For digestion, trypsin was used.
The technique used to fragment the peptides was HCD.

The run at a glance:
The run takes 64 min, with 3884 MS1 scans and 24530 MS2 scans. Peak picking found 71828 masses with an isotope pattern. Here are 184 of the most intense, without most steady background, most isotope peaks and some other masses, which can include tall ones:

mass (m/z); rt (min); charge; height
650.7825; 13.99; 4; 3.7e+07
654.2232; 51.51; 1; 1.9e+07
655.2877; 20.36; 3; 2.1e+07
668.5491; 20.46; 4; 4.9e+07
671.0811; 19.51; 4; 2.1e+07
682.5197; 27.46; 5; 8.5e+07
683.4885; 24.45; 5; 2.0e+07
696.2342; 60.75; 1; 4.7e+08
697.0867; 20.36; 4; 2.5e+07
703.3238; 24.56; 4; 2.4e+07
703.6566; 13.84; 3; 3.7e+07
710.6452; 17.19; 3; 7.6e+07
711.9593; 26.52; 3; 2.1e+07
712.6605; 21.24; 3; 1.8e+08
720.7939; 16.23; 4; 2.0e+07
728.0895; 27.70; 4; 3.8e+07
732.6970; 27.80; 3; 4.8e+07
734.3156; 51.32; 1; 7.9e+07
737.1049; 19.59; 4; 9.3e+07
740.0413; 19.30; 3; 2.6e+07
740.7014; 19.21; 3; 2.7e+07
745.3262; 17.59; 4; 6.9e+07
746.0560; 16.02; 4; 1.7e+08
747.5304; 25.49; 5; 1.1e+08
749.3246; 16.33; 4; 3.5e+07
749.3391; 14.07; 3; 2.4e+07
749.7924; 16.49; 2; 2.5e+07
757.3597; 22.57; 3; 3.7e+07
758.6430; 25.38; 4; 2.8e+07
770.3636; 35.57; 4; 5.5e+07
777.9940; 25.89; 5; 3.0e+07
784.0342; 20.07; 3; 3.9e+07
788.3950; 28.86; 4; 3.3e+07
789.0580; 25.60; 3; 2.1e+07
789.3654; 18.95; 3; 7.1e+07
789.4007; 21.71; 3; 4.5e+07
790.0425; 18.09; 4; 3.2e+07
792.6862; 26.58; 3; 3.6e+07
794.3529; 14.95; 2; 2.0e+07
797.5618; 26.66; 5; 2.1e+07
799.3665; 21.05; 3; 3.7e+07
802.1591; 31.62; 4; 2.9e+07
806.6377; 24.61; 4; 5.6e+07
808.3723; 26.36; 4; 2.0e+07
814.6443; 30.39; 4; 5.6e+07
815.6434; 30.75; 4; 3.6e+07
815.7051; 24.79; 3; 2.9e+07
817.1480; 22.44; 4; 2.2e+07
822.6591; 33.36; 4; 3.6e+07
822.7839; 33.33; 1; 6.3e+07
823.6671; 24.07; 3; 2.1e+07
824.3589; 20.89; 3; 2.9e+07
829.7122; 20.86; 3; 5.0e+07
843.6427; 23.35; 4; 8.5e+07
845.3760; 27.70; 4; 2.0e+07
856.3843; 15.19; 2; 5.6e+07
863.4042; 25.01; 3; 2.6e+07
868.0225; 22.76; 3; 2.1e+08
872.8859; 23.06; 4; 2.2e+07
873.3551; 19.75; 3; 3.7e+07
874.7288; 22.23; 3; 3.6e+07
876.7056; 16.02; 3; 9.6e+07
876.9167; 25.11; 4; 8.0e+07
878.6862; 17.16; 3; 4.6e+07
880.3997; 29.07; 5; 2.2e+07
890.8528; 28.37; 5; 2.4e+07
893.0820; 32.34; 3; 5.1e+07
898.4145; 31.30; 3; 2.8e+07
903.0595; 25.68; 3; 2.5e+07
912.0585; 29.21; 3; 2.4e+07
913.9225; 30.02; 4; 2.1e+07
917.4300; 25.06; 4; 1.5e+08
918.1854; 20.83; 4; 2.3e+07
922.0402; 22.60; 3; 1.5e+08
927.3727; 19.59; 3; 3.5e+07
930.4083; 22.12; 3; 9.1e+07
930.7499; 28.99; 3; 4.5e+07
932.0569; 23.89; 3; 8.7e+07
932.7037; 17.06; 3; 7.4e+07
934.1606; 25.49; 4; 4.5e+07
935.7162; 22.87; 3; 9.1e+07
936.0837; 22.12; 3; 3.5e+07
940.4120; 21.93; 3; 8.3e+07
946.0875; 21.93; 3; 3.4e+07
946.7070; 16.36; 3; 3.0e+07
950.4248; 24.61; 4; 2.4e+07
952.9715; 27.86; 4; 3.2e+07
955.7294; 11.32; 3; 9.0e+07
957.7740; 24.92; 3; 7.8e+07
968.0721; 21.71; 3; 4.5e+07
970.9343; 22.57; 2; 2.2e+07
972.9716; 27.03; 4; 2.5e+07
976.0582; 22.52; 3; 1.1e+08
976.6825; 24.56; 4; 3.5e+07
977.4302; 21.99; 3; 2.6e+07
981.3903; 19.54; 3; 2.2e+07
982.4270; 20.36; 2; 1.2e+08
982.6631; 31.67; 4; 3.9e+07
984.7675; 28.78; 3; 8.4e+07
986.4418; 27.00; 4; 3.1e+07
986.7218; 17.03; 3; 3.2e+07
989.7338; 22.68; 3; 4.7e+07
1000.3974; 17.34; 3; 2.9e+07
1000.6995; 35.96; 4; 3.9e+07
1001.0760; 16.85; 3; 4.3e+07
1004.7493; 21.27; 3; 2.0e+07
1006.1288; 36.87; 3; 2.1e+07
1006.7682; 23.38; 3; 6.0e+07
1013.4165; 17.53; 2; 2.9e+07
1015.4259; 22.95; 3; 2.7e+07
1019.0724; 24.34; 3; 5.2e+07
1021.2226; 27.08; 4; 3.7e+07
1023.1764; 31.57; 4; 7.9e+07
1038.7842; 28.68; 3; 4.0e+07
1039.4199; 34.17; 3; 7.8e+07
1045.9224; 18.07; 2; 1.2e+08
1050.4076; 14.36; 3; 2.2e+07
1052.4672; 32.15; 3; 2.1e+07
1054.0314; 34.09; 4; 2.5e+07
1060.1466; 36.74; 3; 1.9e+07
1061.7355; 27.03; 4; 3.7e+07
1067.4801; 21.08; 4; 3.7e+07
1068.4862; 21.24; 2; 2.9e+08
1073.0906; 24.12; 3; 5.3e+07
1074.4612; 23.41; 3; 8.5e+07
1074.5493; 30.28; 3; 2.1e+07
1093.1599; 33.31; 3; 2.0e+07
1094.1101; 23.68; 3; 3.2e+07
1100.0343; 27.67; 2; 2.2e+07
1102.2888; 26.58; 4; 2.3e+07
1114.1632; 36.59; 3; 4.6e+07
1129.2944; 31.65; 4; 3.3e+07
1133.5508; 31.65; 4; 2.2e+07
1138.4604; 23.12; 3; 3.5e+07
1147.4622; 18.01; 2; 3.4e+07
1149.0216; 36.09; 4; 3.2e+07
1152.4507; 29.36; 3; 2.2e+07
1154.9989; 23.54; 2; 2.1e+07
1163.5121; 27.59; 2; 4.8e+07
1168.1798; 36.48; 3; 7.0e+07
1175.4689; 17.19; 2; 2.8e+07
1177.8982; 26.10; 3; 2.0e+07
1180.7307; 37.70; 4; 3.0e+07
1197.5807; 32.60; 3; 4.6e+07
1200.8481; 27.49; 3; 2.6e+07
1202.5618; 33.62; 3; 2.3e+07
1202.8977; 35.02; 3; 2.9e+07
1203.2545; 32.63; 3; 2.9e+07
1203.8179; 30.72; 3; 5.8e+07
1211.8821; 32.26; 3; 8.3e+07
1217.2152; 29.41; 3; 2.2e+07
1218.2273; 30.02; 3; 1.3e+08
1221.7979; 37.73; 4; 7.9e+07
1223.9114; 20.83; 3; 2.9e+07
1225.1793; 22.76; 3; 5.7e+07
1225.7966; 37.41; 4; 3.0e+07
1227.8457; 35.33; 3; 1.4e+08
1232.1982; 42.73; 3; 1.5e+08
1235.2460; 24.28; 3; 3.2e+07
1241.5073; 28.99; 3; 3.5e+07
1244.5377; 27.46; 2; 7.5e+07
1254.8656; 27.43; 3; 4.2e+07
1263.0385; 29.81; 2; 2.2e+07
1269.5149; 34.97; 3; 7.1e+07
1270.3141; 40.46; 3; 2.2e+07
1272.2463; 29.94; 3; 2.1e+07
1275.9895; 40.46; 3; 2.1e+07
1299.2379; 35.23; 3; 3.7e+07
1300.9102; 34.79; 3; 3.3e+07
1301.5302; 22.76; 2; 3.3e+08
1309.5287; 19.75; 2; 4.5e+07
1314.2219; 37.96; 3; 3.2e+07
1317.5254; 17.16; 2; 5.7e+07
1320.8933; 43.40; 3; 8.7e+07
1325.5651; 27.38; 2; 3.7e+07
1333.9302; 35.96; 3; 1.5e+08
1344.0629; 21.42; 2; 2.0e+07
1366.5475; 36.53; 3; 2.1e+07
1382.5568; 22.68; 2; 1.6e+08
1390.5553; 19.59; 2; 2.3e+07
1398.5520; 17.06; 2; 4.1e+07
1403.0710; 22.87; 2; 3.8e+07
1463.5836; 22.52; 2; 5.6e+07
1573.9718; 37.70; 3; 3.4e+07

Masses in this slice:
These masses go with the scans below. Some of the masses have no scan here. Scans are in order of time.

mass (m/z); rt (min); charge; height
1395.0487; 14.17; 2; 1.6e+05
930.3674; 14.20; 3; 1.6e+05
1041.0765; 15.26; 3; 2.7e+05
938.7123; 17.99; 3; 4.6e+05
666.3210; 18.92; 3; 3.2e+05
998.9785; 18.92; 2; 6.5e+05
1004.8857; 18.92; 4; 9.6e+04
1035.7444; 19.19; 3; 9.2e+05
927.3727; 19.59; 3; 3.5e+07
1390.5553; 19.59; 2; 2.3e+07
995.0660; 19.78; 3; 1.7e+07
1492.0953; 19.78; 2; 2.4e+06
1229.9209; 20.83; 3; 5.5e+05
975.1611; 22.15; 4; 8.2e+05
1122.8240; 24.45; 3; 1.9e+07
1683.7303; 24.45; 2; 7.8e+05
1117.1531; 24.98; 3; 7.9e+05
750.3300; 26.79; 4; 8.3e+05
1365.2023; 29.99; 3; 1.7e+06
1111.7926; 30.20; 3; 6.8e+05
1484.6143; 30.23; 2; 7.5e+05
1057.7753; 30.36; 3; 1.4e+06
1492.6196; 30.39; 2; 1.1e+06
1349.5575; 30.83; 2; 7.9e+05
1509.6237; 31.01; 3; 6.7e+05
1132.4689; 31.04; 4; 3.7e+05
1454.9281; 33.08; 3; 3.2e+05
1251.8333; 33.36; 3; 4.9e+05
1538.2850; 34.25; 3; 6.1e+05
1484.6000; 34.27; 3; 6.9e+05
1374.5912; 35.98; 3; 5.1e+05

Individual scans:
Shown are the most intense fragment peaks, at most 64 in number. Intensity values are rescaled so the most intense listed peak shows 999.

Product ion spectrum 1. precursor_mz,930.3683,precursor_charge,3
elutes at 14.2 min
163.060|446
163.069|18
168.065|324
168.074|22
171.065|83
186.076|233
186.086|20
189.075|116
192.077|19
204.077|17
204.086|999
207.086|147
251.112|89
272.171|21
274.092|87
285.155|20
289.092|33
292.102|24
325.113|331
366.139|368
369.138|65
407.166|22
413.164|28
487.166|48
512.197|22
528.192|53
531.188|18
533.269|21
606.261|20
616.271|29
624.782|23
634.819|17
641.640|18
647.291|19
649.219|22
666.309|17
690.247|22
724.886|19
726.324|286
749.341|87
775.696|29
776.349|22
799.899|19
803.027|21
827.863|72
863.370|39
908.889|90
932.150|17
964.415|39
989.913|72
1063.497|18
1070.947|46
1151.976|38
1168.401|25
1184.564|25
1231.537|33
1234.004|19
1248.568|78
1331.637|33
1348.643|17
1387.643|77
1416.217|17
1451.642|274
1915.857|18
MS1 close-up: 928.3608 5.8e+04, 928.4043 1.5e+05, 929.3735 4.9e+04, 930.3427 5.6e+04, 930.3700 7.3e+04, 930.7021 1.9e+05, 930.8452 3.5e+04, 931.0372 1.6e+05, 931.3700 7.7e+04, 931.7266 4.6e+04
Assigned peaks:
168.065 HexNAc-2H2O oxonium
168.074 b2-H2O
186.076 HexNAc-H2O oxonium
186.086 b2
204.086 HexNAc oxonium
272.171 y2
285.155 b3
366.139 HexHexNAc oxonium
528.192 Hex2HexNAc oxonium
606.261 Y3³⁺
624.782 Y0²⁺
647.291 y5
726.324 Y1²⁺
776.349 y6
827.863 Y2²⁺
863.370 y7
908.889 Y3²⁺
964.415 y8
989.913 Y4²⁺
1063.497 y9
1070.947 Y5²⁺
1248.568 Y0
1451.642 Y1
Top candidate: ANVTSENNM(ox)PR, glycosylated (about 1541 Da of glycan, composition uncertain)
Confidence in the match: high, 90%
Next best: none in contention

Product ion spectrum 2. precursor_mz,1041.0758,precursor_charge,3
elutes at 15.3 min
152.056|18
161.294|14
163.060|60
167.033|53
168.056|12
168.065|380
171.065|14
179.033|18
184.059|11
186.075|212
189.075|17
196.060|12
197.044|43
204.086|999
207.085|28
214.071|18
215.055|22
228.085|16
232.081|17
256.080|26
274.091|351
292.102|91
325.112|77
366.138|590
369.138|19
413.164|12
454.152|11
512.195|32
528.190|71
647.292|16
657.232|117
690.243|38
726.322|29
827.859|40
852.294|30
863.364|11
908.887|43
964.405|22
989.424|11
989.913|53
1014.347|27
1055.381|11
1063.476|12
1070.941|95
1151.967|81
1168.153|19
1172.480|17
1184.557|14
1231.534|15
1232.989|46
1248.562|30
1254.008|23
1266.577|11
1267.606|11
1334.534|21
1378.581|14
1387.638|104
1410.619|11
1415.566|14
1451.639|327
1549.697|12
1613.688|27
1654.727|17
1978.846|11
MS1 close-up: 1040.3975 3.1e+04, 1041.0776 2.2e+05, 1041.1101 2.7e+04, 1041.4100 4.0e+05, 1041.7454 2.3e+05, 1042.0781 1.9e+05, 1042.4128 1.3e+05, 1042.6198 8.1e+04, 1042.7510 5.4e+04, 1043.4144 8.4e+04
Assigned peaks:
168.065 HexNAc-2H2O oxonium
186.075 HexNAc-H2O oxonium
204.086 HexNAc oxonium
274.091 NeuAc-H2O oxonium
292.102 NeuAc oxonium
366.138 HexHexNAc oxonium
528.190 Hex2HexNAc oxonium
647.292 y5
657.232 HexHexNAcNeuAc oxonium
726.322 Y1²⁺
827.859 Y2²⁺
863.364 y7
908.887 Y3²⁺
964.405 y8
989.913 Y4²⁺
1063.476 y9
1070.941 Y5²⁺
1248.562 Y0
1451.639 Y1
1654.727 Y2
1978.846 Y4
Top candidate: ANVTSENNM(ox)PR carrying about 1873 Da of N-glycan of unsettled composition
Confidence in the match: high, 90%
Next best: none in contention

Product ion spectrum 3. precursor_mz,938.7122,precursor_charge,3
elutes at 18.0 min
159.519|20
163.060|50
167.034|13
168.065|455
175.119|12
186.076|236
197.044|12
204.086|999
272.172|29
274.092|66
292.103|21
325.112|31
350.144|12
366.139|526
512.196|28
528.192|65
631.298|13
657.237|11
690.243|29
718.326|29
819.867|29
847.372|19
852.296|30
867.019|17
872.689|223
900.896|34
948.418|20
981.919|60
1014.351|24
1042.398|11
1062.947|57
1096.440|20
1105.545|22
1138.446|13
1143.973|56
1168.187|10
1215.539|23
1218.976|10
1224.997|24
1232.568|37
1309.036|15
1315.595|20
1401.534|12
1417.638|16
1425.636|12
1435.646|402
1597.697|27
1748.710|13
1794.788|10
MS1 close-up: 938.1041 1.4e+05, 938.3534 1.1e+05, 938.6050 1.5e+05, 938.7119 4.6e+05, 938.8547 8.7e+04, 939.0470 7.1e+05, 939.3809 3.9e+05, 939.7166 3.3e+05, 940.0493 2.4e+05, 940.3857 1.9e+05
Assigned peaks:
168.065 HexNAc-2H2O oxonium
175.119 y1
186.076 HexNAc-H2O oxonium
204.086 HexNAc oxonium
272.172 y2
366.139 HexHexNAc oxonium
528.192 Hex2HexNAc oxonium
631.298 y5
718.326 Y1²⁺
819.867 Y2²⁺
847.372 y7
900.896 Y3²⁺
948.418 y8
981.919 Y4²⁺
1062.947 Y5²⁺
1232.568 Y0
1435.646 Y1
Top candidate: ANVTSENNMPR plus an N-glycan near 1582 Da; its composition is open
Confidence in the match: high, 90%
Next best: none in contention

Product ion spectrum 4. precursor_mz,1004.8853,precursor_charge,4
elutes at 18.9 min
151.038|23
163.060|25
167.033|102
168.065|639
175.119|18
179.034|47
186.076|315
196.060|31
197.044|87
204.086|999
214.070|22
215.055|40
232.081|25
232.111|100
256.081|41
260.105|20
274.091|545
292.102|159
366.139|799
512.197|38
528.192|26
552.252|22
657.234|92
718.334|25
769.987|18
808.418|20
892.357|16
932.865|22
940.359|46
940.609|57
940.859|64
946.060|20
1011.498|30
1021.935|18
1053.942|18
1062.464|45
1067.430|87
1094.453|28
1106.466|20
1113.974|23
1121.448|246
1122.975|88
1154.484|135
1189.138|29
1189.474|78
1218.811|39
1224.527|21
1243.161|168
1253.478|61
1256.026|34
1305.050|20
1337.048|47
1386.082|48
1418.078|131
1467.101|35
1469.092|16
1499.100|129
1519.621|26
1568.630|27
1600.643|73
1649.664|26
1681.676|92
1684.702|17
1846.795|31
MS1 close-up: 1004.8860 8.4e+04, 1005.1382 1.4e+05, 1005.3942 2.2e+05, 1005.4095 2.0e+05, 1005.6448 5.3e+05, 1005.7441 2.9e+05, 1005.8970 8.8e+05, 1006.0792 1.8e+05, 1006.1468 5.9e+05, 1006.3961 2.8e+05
Assigned peaks:
175.119 y1
232.111 a2
260.105 b2
Top candidate: C(cam)VPC(cam)NC(cam)NGHSNQC(cam)QDGSGIC(cam)VNC(cam)QHNTAGEHC(cam)ER
Confidence in the match: low, 60%
Next best: none in contention

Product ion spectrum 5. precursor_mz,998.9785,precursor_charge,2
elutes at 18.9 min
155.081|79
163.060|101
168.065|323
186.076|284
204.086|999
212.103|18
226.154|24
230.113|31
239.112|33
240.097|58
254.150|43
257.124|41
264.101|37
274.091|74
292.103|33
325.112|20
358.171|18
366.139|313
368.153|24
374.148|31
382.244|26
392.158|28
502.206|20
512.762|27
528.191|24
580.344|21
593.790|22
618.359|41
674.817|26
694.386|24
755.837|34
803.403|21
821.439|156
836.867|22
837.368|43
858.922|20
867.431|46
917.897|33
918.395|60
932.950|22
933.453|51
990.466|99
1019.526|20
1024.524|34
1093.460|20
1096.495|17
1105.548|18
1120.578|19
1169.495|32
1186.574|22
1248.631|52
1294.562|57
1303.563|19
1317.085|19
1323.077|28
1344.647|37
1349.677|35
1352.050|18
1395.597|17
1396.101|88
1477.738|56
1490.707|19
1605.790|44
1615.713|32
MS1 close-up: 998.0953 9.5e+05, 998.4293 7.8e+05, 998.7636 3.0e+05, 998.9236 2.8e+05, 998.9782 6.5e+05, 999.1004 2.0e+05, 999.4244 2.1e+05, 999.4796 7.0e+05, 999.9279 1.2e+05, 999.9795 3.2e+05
Assigned peaks:
155.081 b2
226.154 a3
254.150 b3
264.101 y2
374.148 y3-H2O
382.244 b4
392.158 y3
502.206 y4-H2O
580.344 b6
694.386 b8
803.403 b18²⁺
858.922 b19-NH3²⁺
867.431 b19²⁺
932.950 b20²⁺
990.466 prec-NH3²⁺
1019.526 b13
1120.578 b14
1248.631 b15
1303.563 y13
1349.677 b16
1477.738 b17
1605.790 b18
1615.713 y17
Top candidate: GPVKPTGGPGGGGTQTQQQMN
Confidence in the match: very high, 99%
Next best: none in contention

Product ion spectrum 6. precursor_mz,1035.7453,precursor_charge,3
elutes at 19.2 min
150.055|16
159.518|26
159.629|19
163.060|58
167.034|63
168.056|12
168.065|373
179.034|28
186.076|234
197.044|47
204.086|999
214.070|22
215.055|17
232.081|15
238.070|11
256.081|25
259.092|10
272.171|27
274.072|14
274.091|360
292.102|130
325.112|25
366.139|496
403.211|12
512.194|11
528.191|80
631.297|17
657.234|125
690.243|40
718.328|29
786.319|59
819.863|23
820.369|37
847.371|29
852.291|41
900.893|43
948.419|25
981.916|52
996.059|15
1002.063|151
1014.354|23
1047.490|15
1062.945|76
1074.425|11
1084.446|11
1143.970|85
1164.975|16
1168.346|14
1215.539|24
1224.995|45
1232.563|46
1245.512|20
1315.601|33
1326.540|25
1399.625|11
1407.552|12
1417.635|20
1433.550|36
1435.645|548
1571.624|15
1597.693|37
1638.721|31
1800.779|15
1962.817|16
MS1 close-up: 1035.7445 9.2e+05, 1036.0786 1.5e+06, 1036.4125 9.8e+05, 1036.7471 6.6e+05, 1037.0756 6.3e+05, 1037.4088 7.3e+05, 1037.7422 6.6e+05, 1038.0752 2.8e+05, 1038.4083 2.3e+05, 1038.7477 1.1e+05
Assigned peaks:
168.065 HexNAc-2H2O oxonium
186.076 HexNAc-H2O oxonium
204.086 HexNAc oxonium
272.171 y2
274.091 NeuAc-H2O oxonium
292.102 NeuAc oxonium
366.139 HexHexNAc oxonium
403.211 y3
528.191 Hex2HexNAc oxonium
631.297 y5
657.234 HexHexNAcNeuAc oxonium
718.328 Y1²⁺
819.863 Y2²⁺
820.369 Y2²⁺ iso1
847.371 y7
900.893 Y3²⁺
948.419 y8
981.916 Y4²⁺
1047.490 y9
1062.945 Y5²⁺
1232.563 Y0
1435.645 Y1
1638.721 Y2
1800.779 Y3
1962.817 Y4
Top candidate: ANVTSENNMPR plus an N-glycan near 1873 Da; its composition is open
Confidence in the match: high, 90%
Next best: none in contention

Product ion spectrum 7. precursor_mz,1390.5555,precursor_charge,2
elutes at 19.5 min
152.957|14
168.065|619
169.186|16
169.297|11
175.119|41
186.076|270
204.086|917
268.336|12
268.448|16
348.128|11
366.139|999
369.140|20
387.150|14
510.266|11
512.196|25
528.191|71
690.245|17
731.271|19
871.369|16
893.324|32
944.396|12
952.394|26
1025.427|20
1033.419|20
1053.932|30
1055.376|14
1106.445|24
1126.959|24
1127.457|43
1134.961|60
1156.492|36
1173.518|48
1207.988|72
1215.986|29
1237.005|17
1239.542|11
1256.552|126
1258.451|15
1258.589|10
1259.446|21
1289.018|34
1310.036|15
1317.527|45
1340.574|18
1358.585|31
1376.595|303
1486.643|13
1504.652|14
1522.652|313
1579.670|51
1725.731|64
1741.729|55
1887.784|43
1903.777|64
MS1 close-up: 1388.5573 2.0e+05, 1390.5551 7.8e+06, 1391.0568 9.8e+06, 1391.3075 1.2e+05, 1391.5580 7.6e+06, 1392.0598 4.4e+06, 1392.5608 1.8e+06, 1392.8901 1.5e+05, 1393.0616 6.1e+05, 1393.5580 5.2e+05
Assigned peaks:
168.065 HexNAc-2H2O oxonium
175.119 y1
186.076 HexNAc-H2O oxonium
204.086 HexNAc oxonium
366.139 HexHexNAc oxonium
369.140 b3-H2O
387.150 b3
510.266 y4
512.196 HexHexNAcFuc oxonium
528.191 Hex2HexNAc oxonium
871.369 Y3²⁺
952.394 Y4²⁺
1033.419 Y5²⁺
1173.518 Y0
1376.595 Y1
1522.652 Y1+Fuc
1579.670 Y2
1725.731 Y2+Fuc
1741.729 Y3
1903.777 Y4
Top candidate: EEQYN(HexNAc4Hex4Fuc1)STFR
Confidence in the match: high, 90%
Next best: none in contention

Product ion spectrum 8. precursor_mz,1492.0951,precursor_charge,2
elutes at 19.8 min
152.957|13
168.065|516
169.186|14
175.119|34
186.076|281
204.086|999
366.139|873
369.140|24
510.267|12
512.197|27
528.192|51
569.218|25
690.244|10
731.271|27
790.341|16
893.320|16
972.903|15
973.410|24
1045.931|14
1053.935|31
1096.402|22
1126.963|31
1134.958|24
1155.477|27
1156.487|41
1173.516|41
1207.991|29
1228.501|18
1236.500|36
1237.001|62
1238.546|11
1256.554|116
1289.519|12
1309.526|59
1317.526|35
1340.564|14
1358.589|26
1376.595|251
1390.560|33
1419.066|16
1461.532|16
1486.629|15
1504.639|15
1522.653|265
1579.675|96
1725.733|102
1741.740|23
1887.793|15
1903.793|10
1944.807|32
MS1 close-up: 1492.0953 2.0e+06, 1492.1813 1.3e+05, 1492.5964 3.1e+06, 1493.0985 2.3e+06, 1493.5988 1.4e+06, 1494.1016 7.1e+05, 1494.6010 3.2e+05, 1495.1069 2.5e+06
Assigned peaks:
168.065 HexNAc-2H2O oxonium
175.119 y1
186.076 HexNAc-H2O oxonium
204.086 HexNAc oxonium
366.139 HexHexNAc oxonium
369.140 b3-H2O
510.267 y4
512.197 HexHexNAcFuc oxonium
528.192 Hex2HexNAc oxonium
790.341 Y2²⁺
1173.516 Y0
1376.595 Y1
1522.653 Y1+Fuc
1579.675 Y2
1725.733 Y2+Fuc
1741.740 Y3
1903.793 Y4
Top candidate: EEQYN(HexNAc5Hex4Fuc1)STFR
Confidence in the match: high, 90%
Next best: none in contention

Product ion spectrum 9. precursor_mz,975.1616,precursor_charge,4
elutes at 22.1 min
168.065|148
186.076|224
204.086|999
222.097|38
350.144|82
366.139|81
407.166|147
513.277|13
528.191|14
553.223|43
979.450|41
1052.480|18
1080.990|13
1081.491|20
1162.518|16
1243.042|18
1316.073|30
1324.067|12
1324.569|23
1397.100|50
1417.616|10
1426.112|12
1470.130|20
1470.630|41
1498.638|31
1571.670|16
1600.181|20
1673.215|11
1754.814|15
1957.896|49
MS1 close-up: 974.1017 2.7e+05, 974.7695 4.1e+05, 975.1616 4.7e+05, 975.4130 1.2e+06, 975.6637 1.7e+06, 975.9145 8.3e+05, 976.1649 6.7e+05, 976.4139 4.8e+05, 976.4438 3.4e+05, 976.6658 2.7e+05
Assigned peaks: no assignments
Top candidate: unassigned

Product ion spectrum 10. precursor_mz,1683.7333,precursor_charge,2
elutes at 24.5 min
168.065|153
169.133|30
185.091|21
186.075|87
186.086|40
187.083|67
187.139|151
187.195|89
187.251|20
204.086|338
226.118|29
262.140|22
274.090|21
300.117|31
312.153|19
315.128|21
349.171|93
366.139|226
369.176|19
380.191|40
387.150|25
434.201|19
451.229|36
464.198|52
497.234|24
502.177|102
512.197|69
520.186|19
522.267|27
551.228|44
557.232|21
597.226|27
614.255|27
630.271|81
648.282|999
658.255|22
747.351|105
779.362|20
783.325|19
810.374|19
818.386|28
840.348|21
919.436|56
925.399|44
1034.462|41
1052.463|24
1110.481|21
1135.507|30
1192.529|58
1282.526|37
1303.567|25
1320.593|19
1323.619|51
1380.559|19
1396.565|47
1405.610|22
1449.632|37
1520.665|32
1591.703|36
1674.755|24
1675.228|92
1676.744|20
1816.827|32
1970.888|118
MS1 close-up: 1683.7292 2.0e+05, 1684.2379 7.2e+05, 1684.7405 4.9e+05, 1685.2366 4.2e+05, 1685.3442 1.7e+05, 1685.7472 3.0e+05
Assigned peaks:
185.091 internal PS
186.086 b2
226.118 internal PQ
262.140 y2
300.117 internal PSD
312.153 internal PVD
315.128 b3
349.171 y3
369.176 internal GPVD
380.191 internal PGPQ
387.150 internal PSDS
451.229 internal PGPQA
464.198 y4
497.234 internal PVDGQ
502.177 internal PSDSD
522.267 internal PGPQAA
551.228 y5
557.232 b5
597.226 b6-NH3
614.255 b6
630.271 y6-H2O
648.282 y6
747.351 y7
810.374 b8
818.386 y8
919.436 y9
925.399 b9
1034.462 y10
1110.481 b11
1135.507 y11
1192.529 y12
1282.526 b13
1303.567 y13-NH3
1320.593 y13
1396.565 b14
1405.610 y29²⁺
1449.632 y14
1520.665 y15
1591.703 y16
1675.228 prec-NH3²⁺
1816.827 y18
1970.888 y20
Top candidate: NAEQNGPVDGQGDNPGPQAAEQGTDTAVPSDSDK
Confidence in the match: very high, 99%
Next best: none in contention

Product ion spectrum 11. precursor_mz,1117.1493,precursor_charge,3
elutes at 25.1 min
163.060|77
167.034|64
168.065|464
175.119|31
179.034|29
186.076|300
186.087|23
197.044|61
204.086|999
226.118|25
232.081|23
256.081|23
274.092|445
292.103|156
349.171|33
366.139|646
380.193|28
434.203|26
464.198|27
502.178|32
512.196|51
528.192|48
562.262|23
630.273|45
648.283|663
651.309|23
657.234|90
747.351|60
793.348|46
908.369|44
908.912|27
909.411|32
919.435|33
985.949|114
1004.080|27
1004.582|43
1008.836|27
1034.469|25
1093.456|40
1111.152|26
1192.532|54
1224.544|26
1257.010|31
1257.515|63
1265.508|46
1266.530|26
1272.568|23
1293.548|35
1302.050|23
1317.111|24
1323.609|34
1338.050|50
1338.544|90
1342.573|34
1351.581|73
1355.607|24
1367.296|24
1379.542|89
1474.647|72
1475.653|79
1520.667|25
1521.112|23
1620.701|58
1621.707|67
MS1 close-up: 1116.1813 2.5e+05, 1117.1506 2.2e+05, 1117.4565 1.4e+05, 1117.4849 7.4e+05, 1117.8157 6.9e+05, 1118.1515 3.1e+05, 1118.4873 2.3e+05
Assigned peaks:
186.087 b2
349.171 y3
380.193 internal PGPQ
464.198 y4
502.178 internal PSDSD
630.273 y6-H2O
648.283 y6
747.351 y7
793.348 b8
908.369 b9
908.912 y18²⁺
909.411 y18²⁺ iso1
919.435 y9
985.949 y20²⁺
1034.469 y10
1093.456 b11
1111.152 prec-H2O³⁺
1192.532 y12
1265.508 b13
1379.542 b14
1520.667 y15
Top candidate: NAEQN(-nh3)GPVDGQGDNPGPQAAEQGTDTAVPSDSDK
Confidence in the match: very low, 20%
Next best: NAEQ(-nh3)NGPVDGQGDNPGPQAAEQGTDTAVPSDSDK - very low, 10%
Positional isomers that this scan does not fully resolve.

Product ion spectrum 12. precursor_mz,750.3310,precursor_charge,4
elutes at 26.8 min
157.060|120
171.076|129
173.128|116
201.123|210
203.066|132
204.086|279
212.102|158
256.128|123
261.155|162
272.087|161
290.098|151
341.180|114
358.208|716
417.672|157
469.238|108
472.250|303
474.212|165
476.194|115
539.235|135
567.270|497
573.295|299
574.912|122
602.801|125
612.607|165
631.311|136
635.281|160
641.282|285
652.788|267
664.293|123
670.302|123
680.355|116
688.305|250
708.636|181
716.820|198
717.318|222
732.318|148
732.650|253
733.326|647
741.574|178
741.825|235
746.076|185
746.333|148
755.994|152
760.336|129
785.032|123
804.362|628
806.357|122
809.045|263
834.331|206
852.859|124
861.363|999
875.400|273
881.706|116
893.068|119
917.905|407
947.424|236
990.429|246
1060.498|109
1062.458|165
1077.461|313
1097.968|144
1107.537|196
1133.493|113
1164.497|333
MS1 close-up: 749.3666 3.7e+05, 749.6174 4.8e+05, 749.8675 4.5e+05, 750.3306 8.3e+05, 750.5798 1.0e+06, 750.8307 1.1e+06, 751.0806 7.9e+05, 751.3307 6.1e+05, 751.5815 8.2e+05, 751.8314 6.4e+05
Assigned peaks:
173.128 a2
201.123 b2
203.066 internal SD
212.102 internal NP
261.155 y2
272.087 internal SSD-H2O
290.098 internal SSD
341.180 y3-NH3
358.208 y3
417.672 b7²⁺
472.250 y4
474.212 b8²⁺
539.235 y10²⁺
573.295 y5
641.282 b18³⁺
652.788 b11²⁺
670.302 b19³⁺
688.305 b12²⁺
708.636 b20³⁺
716.820 b13²⁺
717.318 b13²⁺ iso1
732.318 b21³⁺
732.650 b21³⁺ iso1
733.326 y6
746.076 prec-NH3⁴⁺
746.333 prec-NH3⁴⁺ iso1
755.994 b22³⁺
760.336 b14²⁺
804.362 y7
806.357 y23³⁺
834.331 b7
861.363 b16²⁺
875.400 y8
917.905 b17²⁺
947.424 b8
990.429 y9
1060.498 b9
1062.458 b20²⁺
1077.461 y10
1097.968 b21²⁺
1133.493 b22²⁺
1164.497 y11
Top candidate: LSHEDDHILEDAGSSDISSDAAC(cam)TNPNK
Confidence in the match: very high, 99%
Next best: none in contention

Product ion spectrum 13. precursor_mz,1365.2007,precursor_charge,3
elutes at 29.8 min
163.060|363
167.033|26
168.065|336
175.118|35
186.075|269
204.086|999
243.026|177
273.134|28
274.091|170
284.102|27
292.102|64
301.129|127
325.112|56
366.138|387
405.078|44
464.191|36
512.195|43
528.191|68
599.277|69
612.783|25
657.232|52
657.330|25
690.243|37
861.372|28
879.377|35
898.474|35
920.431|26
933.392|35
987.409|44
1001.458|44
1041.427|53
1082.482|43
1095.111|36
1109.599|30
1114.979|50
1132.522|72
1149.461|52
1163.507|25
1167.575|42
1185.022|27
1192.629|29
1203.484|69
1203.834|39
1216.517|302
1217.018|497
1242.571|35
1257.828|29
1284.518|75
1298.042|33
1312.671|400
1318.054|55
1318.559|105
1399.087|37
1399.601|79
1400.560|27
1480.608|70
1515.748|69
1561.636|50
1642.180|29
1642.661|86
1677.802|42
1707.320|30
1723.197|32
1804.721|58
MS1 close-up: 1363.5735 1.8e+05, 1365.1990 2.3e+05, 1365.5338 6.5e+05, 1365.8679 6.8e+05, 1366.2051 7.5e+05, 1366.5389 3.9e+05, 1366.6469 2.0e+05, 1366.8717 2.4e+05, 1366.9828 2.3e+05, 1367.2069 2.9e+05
Assigned peaks:
168.065 HexNAc-2H2O oxonium
175.118 y1
186.075 HexNAc-H2O oxonium
204.086 HexNAc oxonium
273.134 a2
301.129 b2
366.138 HexHexNAc oxonium
464.191 b3
528.191 Hex2HexNAc oxonium
599.277 y5
861.372 y7
1114.979 Y0²⁺
1132.522 y10
1216.517 Y1²⁺
1217.018 Y1²⁺ iso1
1318.054 Y2²⁺
1318.559 Y2²⁺ iso1
1399.087 Y3²⁺
1399.601 Y3²⁺ iso1
Top candidate: YHYNGSLM(ox)DGTLFDSSYSR plus an N-glycan near 1865 Da; its composition is open
Confidence in the match: high, 90%
Next best: none in contention

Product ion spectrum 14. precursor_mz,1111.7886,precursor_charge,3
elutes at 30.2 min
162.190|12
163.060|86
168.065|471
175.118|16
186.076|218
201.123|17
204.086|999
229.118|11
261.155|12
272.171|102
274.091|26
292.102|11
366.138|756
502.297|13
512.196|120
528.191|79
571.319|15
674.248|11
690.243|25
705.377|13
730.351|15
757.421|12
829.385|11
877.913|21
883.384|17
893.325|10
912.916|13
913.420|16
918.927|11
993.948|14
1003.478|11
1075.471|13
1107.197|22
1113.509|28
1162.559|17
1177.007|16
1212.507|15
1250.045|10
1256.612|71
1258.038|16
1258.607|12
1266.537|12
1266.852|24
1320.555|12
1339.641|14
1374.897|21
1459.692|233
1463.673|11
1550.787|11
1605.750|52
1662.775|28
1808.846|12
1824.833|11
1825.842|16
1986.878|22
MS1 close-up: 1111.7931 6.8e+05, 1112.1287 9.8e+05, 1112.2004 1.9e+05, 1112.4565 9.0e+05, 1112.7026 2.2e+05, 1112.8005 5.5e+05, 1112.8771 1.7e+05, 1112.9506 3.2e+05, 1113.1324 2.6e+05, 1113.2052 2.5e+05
Assigned peaks:
168.065 HexNAc-2H2O oxonium
186.076 HexNAc-H2O oxonium
201.123 a2
204.086 HexNAc oxonium
229.118 b2
261.155 y2
366.138 HexHexNAc oxonium
502.297 y5
512.196 HexHexNAcFuc oxonium
528.191 Hex2HexNAc oxonium
730.351 Y1²⁺
883.384 b8
912.916 Y3²⁺
913.420 Y3²⁺ iso1
993.948 Y4²⁺
1256.612 Y0
1459.692 Y1
1605.750 Y1+Fuc
1662.775 Y2
1808.846 Y2+Fuc
1824.833 Y3
1825.842 Y3 iso1
1986.878 Y4
Top candidate: DIYTFDGALNK carrying about 2077 Da of N-glycan of unsettled composition
Confidence in the match: high, 90%
Next best: none in contention

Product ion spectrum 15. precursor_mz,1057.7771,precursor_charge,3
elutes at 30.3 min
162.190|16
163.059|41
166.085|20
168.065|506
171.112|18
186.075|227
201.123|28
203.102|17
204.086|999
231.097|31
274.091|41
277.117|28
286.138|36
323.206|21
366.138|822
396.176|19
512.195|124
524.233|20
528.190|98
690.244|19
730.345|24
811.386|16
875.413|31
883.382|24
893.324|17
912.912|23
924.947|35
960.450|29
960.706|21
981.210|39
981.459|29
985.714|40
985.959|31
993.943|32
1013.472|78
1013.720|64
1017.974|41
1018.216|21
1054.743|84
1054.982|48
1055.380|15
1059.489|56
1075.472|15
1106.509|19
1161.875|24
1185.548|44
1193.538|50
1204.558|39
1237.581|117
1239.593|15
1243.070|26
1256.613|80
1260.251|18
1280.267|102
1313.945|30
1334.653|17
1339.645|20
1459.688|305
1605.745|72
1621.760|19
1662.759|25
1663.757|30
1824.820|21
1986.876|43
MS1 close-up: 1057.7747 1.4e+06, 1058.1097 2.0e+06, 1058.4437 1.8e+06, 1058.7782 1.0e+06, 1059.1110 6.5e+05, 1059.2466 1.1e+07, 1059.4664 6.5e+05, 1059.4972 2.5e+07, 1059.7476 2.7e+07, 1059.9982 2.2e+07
Assigned peaks: no assignments
Top candidate: no peptide assigned

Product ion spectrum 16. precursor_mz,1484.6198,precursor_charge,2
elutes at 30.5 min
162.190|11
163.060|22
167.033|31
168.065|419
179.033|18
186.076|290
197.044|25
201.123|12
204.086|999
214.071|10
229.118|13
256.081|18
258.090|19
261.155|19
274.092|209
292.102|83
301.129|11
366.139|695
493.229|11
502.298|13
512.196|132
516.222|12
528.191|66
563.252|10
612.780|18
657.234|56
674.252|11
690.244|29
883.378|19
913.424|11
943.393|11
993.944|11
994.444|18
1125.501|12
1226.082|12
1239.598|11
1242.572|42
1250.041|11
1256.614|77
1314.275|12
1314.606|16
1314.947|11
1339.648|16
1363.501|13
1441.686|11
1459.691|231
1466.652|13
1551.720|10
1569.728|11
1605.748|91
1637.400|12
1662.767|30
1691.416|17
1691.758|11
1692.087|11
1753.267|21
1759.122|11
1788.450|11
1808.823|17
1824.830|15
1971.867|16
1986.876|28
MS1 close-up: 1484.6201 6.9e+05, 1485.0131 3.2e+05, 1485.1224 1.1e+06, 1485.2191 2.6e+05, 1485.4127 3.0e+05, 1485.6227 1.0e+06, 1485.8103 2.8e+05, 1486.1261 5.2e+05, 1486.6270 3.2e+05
Assigned peaks:
168.065 HexNAc-2H2O oxonium
186.076 HexNAc-H2O oxonium
201.123 a2
204.086 HexNAc oxonium
229.118 b2
261.155 y2
366.139 HexHexNAc oxonium
493.229 b4
502.298 y5
512.196 HexHexNAcFuc oxonium
528.191 Hex2HexNAc oxonium
883.378 b8
993.944 Y4²⁺
994.444 Y4²⁺ iso1
1256.614 Y0
1459.691 Y1
1605.748 Y1+Fuc
1662.767 Y2
1808.823 Y2+Fuc
1824.830 Y3
1986.876 Y4
Top candidate: DIYTFDGALNK plus an N-glycan near 1712 Da; its composition is open
Confidence in the match: high, 90%
Next best: none in contention

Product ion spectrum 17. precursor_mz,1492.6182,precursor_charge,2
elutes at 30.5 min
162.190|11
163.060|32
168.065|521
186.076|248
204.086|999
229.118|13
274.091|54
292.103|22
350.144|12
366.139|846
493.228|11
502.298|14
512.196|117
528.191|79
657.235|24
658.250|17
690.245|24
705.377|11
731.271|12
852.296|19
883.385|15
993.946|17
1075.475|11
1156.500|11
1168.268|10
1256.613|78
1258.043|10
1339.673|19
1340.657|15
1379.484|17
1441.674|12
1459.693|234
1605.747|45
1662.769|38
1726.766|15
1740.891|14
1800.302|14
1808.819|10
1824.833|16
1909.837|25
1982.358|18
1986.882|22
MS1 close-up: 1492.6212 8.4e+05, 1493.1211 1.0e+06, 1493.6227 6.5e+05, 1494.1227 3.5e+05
Assigned peaks:
168.065 HexNAc-2H2O oxonium
186.076 HexNAc-H2O oxonium
204.086 HexNAc oxonium
229.118 b2
366.139 HexHexNAc oxonium
493.228 b4
502.298 y5
512.196 HexHexNAcFuc oxonium
528.191 Hex2HexNAc oxonium
883.385 b8
993.946 Y4²⁺
1256.613 Y0
1459.693 Y1
1605.747 Y1+Fuc
1662.769 Y2
1808.819 Y2+Fuc
1824.833 Y3
1986.882 Y4
Top candidate: DIYTFDGALNK plus an N-glycan near 1728 Da; its composition is open
Confidence in the match: high, 90%
Next best: none in contention

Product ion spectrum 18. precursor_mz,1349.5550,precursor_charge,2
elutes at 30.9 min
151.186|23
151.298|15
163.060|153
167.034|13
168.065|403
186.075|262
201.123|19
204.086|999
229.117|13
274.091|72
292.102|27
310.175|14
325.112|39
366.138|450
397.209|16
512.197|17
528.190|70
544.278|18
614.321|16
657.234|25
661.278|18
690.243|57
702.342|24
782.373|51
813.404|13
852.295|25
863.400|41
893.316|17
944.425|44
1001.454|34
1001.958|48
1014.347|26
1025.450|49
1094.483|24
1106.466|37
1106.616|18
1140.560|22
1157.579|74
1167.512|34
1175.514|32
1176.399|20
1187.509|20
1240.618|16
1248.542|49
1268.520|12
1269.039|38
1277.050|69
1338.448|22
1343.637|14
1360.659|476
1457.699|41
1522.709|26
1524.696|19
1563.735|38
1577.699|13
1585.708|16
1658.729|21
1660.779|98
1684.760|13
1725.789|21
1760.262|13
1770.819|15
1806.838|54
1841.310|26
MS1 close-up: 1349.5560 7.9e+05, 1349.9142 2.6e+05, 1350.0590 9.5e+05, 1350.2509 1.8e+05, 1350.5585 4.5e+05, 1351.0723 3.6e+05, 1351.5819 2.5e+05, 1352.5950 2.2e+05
Assigned peaks:
168.065 HexNAc-2H2O oxonium
186.075 HexNAc-H2O oxonium
201.123 a2
204.086 HexNAc oxonium
229.117 b2
310.175 y2
366.138 HexHexNAc oxonium
397.209 y3
528.190 Hex2HexNAc oxonium
544.278 y4
614.321 b6
702.342 y6
782.373 Y2²⁺
863.400 Y3²⁺
944.425 Y4²⁺
1025.450 Y5²⁺
1157.579 Y0
1360.659 Y1
1563.735 Y2
1725.789 Y3
Top candidate: DILNGTFSYK plus an N-glycan near 1541 Da; its composition is open
Confidence in the match: high, 90%
Next best: none in contention

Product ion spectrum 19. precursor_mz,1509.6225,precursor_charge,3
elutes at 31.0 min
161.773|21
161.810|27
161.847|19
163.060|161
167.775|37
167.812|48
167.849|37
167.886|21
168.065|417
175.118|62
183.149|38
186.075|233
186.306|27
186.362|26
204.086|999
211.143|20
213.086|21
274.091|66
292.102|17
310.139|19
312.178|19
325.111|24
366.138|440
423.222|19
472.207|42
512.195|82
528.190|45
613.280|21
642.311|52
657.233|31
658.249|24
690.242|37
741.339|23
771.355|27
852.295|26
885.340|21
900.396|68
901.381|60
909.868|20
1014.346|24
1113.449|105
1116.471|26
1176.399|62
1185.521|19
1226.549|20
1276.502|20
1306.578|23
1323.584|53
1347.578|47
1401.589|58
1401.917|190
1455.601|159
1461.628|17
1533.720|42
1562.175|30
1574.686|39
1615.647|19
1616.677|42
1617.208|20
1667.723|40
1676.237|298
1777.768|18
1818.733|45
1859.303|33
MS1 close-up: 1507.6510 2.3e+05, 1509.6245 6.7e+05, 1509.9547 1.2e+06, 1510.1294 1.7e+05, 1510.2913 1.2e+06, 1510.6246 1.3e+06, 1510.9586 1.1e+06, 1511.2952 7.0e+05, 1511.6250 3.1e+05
Assigned peaks:
168.065 HexNAc-2H2O oxonium
175.118 y1
183.149 internal PL-CO
186.075 HexNAc-H2O oxonium
204.086 HexNAc oxonium
211.143 internal PL
213.086 internal PD
310.139 internal PDP
312.178 y2
366.138 HexHexNAc oxonium
423.222 internal PDPL
472.207 y3
528.190 Hex2HexNAc oxonium
613.280 b6
642.311 y5
741.339 b7
771.355 y6
900.396 y7
1113.449 b10
1116.471 y9
1185.521 Y2³⁺
1276.502 y10
1323.584 b12
1533.720 b14
1574.686 Y0²⁺
1615.647 y14
1676.237 Y1²⁺
1777.768 Y2²⁺
Top candidate: LDGPTEQC(cam)PDPLPLPAGNC(cam)TDEEGIC(cam)HR carrying about 1378 Da of N-glycan of unsettled composition
Confidence in the match: high, 90%
Next best: none in contention

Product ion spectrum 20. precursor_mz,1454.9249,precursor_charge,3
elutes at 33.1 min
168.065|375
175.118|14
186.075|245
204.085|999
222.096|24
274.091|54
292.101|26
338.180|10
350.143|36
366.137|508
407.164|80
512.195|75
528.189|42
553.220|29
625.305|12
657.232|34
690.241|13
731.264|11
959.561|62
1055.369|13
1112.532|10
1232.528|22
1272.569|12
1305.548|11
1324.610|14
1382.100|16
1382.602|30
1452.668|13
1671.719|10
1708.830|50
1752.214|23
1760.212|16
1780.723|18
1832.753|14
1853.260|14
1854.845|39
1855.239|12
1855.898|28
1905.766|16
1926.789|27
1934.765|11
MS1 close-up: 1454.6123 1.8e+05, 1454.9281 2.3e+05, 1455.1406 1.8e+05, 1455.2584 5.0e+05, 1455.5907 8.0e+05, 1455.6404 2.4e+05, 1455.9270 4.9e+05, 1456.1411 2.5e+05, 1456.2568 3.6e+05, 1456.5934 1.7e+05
Assigned peaks: no assignments
Top candidate: unidentified

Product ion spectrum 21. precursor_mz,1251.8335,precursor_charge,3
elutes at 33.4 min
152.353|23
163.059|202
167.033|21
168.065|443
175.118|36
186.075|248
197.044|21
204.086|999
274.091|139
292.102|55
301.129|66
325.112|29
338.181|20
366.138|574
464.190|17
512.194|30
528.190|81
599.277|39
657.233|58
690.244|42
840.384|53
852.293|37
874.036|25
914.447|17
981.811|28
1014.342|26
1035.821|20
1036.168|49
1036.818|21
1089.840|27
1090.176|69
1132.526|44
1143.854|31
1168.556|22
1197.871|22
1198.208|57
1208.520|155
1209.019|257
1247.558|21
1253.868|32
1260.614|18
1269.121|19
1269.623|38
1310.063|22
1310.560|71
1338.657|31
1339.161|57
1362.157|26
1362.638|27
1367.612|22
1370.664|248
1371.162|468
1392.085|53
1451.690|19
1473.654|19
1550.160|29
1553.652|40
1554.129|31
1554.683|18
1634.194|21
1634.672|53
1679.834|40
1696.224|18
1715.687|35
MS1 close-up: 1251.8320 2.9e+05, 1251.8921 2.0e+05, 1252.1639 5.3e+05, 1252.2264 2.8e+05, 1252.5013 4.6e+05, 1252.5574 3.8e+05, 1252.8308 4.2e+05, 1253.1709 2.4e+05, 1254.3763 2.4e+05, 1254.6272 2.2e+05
Assigned peaks:
168.065 HexNAc-2H2O oxonium
175.118 y1
186.075 HexNAc-H2O oxonium
204.086 HexNAc oxonium
301.129 b2
366.138 HexHexNAc oxonium
464.190 b3
528.190 Hex2HexNAc oxonium
599.277 y5
1132.526 y10
1208.520 Y1²⁺
1209.019 Y1²⁺ iso1
1247.558 y11
1310.063 Y2²⁺
1473.654 y13-H2O
Top candidate: YHYNGSLMDGTLFDSSYSR with an N-glycan of about 1541 Da, composition not settled
Confidence in the match: high, 90%
Next best: none in contention

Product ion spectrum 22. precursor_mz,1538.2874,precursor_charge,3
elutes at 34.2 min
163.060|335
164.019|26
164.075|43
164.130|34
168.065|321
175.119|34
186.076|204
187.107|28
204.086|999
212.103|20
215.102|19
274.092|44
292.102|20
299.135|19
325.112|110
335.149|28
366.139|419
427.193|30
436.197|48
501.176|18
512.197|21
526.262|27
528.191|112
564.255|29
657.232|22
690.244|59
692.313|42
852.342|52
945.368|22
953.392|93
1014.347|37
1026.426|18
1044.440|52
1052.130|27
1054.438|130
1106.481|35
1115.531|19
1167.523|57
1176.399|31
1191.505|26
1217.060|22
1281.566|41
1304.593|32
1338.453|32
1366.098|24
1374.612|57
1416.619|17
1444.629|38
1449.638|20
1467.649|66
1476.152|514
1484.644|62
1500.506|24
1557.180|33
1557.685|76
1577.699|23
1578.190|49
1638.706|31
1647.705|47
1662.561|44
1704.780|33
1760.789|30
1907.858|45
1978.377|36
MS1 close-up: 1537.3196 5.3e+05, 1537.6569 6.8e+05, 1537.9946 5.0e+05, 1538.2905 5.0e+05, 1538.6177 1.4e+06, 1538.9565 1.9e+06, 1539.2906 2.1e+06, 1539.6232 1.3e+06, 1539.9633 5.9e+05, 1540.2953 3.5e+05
Assigned peaks:
168.065 HexNAc-2H2O oxonium
175.119 y1
186.076 HexNAc-H2O oxonium
187.107 a2
204.086 HexNAc oxonium
212.103 internal PN
215.102 b2
299.135 internal PNS
335.149 y2
366.139 HexHexNAc oxonium
427.193 internal PNSQ
436.197 y3
501.176 b5-H2O
526.262 internal PNSQV
528.191 Hex2HexNAc oxonium
564.255 y4
692.313 y5
852.342 y6
945.368 b9
953.392 y7
1026.426 b10-H2O
1044.440 b10
1052.130 Y2³⁺
1054.438 y8
1115.531 y18²⁺
1167.523 y9
1191.505 b11
1281.566 y10
1304.593 b12
1374.612 Y0²⁺
1444.629 y11
1449.638 b13-H2O
1467.649 b13
1476.152 Y1²⁺
1577.699 Y2²⁺
1578.190 Y2²⁺ iso1
1704.780 y13
Top candidate: DVGSC(cam)PNSQVFLYNLTTC(cam)QQTC(cam)R with an N-glycan of about 1865 Da, composition not settled
Confidence in the match: high, 90%
Next best: none in contention

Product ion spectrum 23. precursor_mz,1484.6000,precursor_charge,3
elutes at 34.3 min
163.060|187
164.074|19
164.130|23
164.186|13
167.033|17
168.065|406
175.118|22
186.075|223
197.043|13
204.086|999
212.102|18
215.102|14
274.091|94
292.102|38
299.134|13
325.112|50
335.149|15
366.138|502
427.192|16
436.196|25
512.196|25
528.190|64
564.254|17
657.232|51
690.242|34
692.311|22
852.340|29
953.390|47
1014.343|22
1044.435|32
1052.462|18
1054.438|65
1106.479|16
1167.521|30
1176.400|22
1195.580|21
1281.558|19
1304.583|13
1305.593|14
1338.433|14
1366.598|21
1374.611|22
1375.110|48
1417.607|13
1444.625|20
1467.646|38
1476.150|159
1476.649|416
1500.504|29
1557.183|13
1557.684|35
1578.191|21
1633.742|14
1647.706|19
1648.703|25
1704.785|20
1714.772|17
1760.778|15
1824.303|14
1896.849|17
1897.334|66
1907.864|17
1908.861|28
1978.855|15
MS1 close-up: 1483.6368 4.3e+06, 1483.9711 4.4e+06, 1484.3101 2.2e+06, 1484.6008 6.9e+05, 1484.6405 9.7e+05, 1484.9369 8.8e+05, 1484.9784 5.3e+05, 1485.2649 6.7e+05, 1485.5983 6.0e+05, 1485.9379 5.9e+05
Assigned peaks:
168.065 HexNAc-2H2O oxonium
175.118 y1
186.075 HexNAc-H2O oxonium
204.086 HexNAc oxonium
212.102 internal PN
215.102 b2
299.134 internal PNS
335.149 y2
366.138 HexHexNAc oxonium
427.192 internal PNSQ
436.196 y3
528.190 Hex2HexNAc oxonium
564.254 y4
692.311 y5
852.340 y6
953.390 y7
1044.435 b10
1054.438 y8
1167.521 y9
1281.558 y10
1304.583 b12
1305.593 b12 iso1
1374.611 Y0²⁺
1375.110 Y0²⁺ iso1
1444.625 y11
1467.646 b13
1476.150 Y1²⁺
1476.649 Y1²⁺ iso1
1704.785 y13
Top candidate: DVGSC(cam)PNSQVFLYNLTTC(cam)QQTC(cam)R, glycosylated (about 1703 Da of glycan, composition uncertain), taking the precursor as the M+1 isotope peak
Confidence in the match: high, 90%
Next best: none in contention

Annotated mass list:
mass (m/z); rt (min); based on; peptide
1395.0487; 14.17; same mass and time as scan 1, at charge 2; ANVTSENNM(ox)PR, glycosylated (about 1541 Da of glycan, composition uncertain)
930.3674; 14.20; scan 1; ANVTSENNM(ox)PR with an N-glycan of about 1541 Da, composition not settled
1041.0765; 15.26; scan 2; ANVTSENNM(ox)PR carrying about 1873 Da of N-glycan of unsettled composition
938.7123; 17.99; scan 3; ANVTSENNMPR with an N-glycan of about 1582 Da, composition not settled
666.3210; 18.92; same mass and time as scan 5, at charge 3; GPVKPTGGPGGGGTQTQQQMN
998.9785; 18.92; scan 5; GPVKPTGGPGGGGTQTQQQMN
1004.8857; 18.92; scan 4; C(cam)VPC(cam)NC(cam)NGHSNQC(cam)QDGSGIC(cam)VNC(cam)QHNTAGEHC(cam)ER (uncertain)
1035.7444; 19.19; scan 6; ANVTSENNMPR with an N-glycan of about 1873 Da, composition not settled
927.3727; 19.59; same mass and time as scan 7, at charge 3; EEQYN(HexNAc4Hex4Fuc1)STFR
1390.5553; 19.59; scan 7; EEQYN(HexNAc4Hex4Fuc1)STFR
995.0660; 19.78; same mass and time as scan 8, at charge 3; EEQYN(HexNAc5Hex4Fuc1)STFR
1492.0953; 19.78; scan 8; EEQYN(HexNAc5Hex4Fuc1)STFR
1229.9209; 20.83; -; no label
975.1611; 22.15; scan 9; no label
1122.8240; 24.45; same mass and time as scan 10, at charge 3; NAEQNGPVDGQGDNPGPQAAEQGTDTAVPSDSDK
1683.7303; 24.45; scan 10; NAEQNGPVDGQGDNPGPQAAEQGTDTAVPSDSDK
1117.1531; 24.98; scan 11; NAEQN(-nh3)GPVDGQGDNPGPQAAEQGTDTAVPSDSDK (only a guess)
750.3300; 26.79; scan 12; LSHEDDHILEDAGSSDISSDAAC(cam)TNPNK
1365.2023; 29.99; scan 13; YHYNGSLM(ox)DGTLFDSSYSR plus an N-glycan near 1865 Da; its composition is open
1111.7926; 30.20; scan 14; DIYTFDGALNK carrying about 2077 Da of N-glycan of unsettled composition
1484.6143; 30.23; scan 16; DIYTFDGALNK plus an N-glycan near 1712 Da; its composition is open
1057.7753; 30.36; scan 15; no label
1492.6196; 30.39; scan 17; DIYTFDGALNK with an N-glycan of about 1728 Da, composition not settled
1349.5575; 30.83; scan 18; DILNGTFSYK, glycosylated (about 1541 Da of glycan, composition uncertain)
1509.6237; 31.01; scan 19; LDGPTEQC(cam)PDPLPLPAGNC(cam)TDEEGIC(cam)HR carrying about 1378 Da of N-glycan of unsettled composition
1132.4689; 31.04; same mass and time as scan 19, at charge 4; LDGPTEQC(cam)PDPLPLPAGNC(cam)TDEEGIC(cam)HR plus an N-glycan near 1378 Da; its composition is open
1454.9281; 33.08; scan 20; no label
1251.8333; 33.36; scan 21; YHYNGSLMDGTLFDSSYSR carrying about 1541 Da of N-glycan of unsettled composition
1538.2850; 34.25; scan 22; DVGSC(cam)PNSQVFLYNLTTC(cam)QQTC(cam)R carrying about 1865 Da of N-glycan of unsettled composition
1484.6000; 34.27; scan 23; DVGSC(cam)PNSQVFLYNLTTC(cam)QQTC(cam)R carrying about 1703 Da of N-glycan of unsettled composition, taking the precursor as the M+1 isotope peak
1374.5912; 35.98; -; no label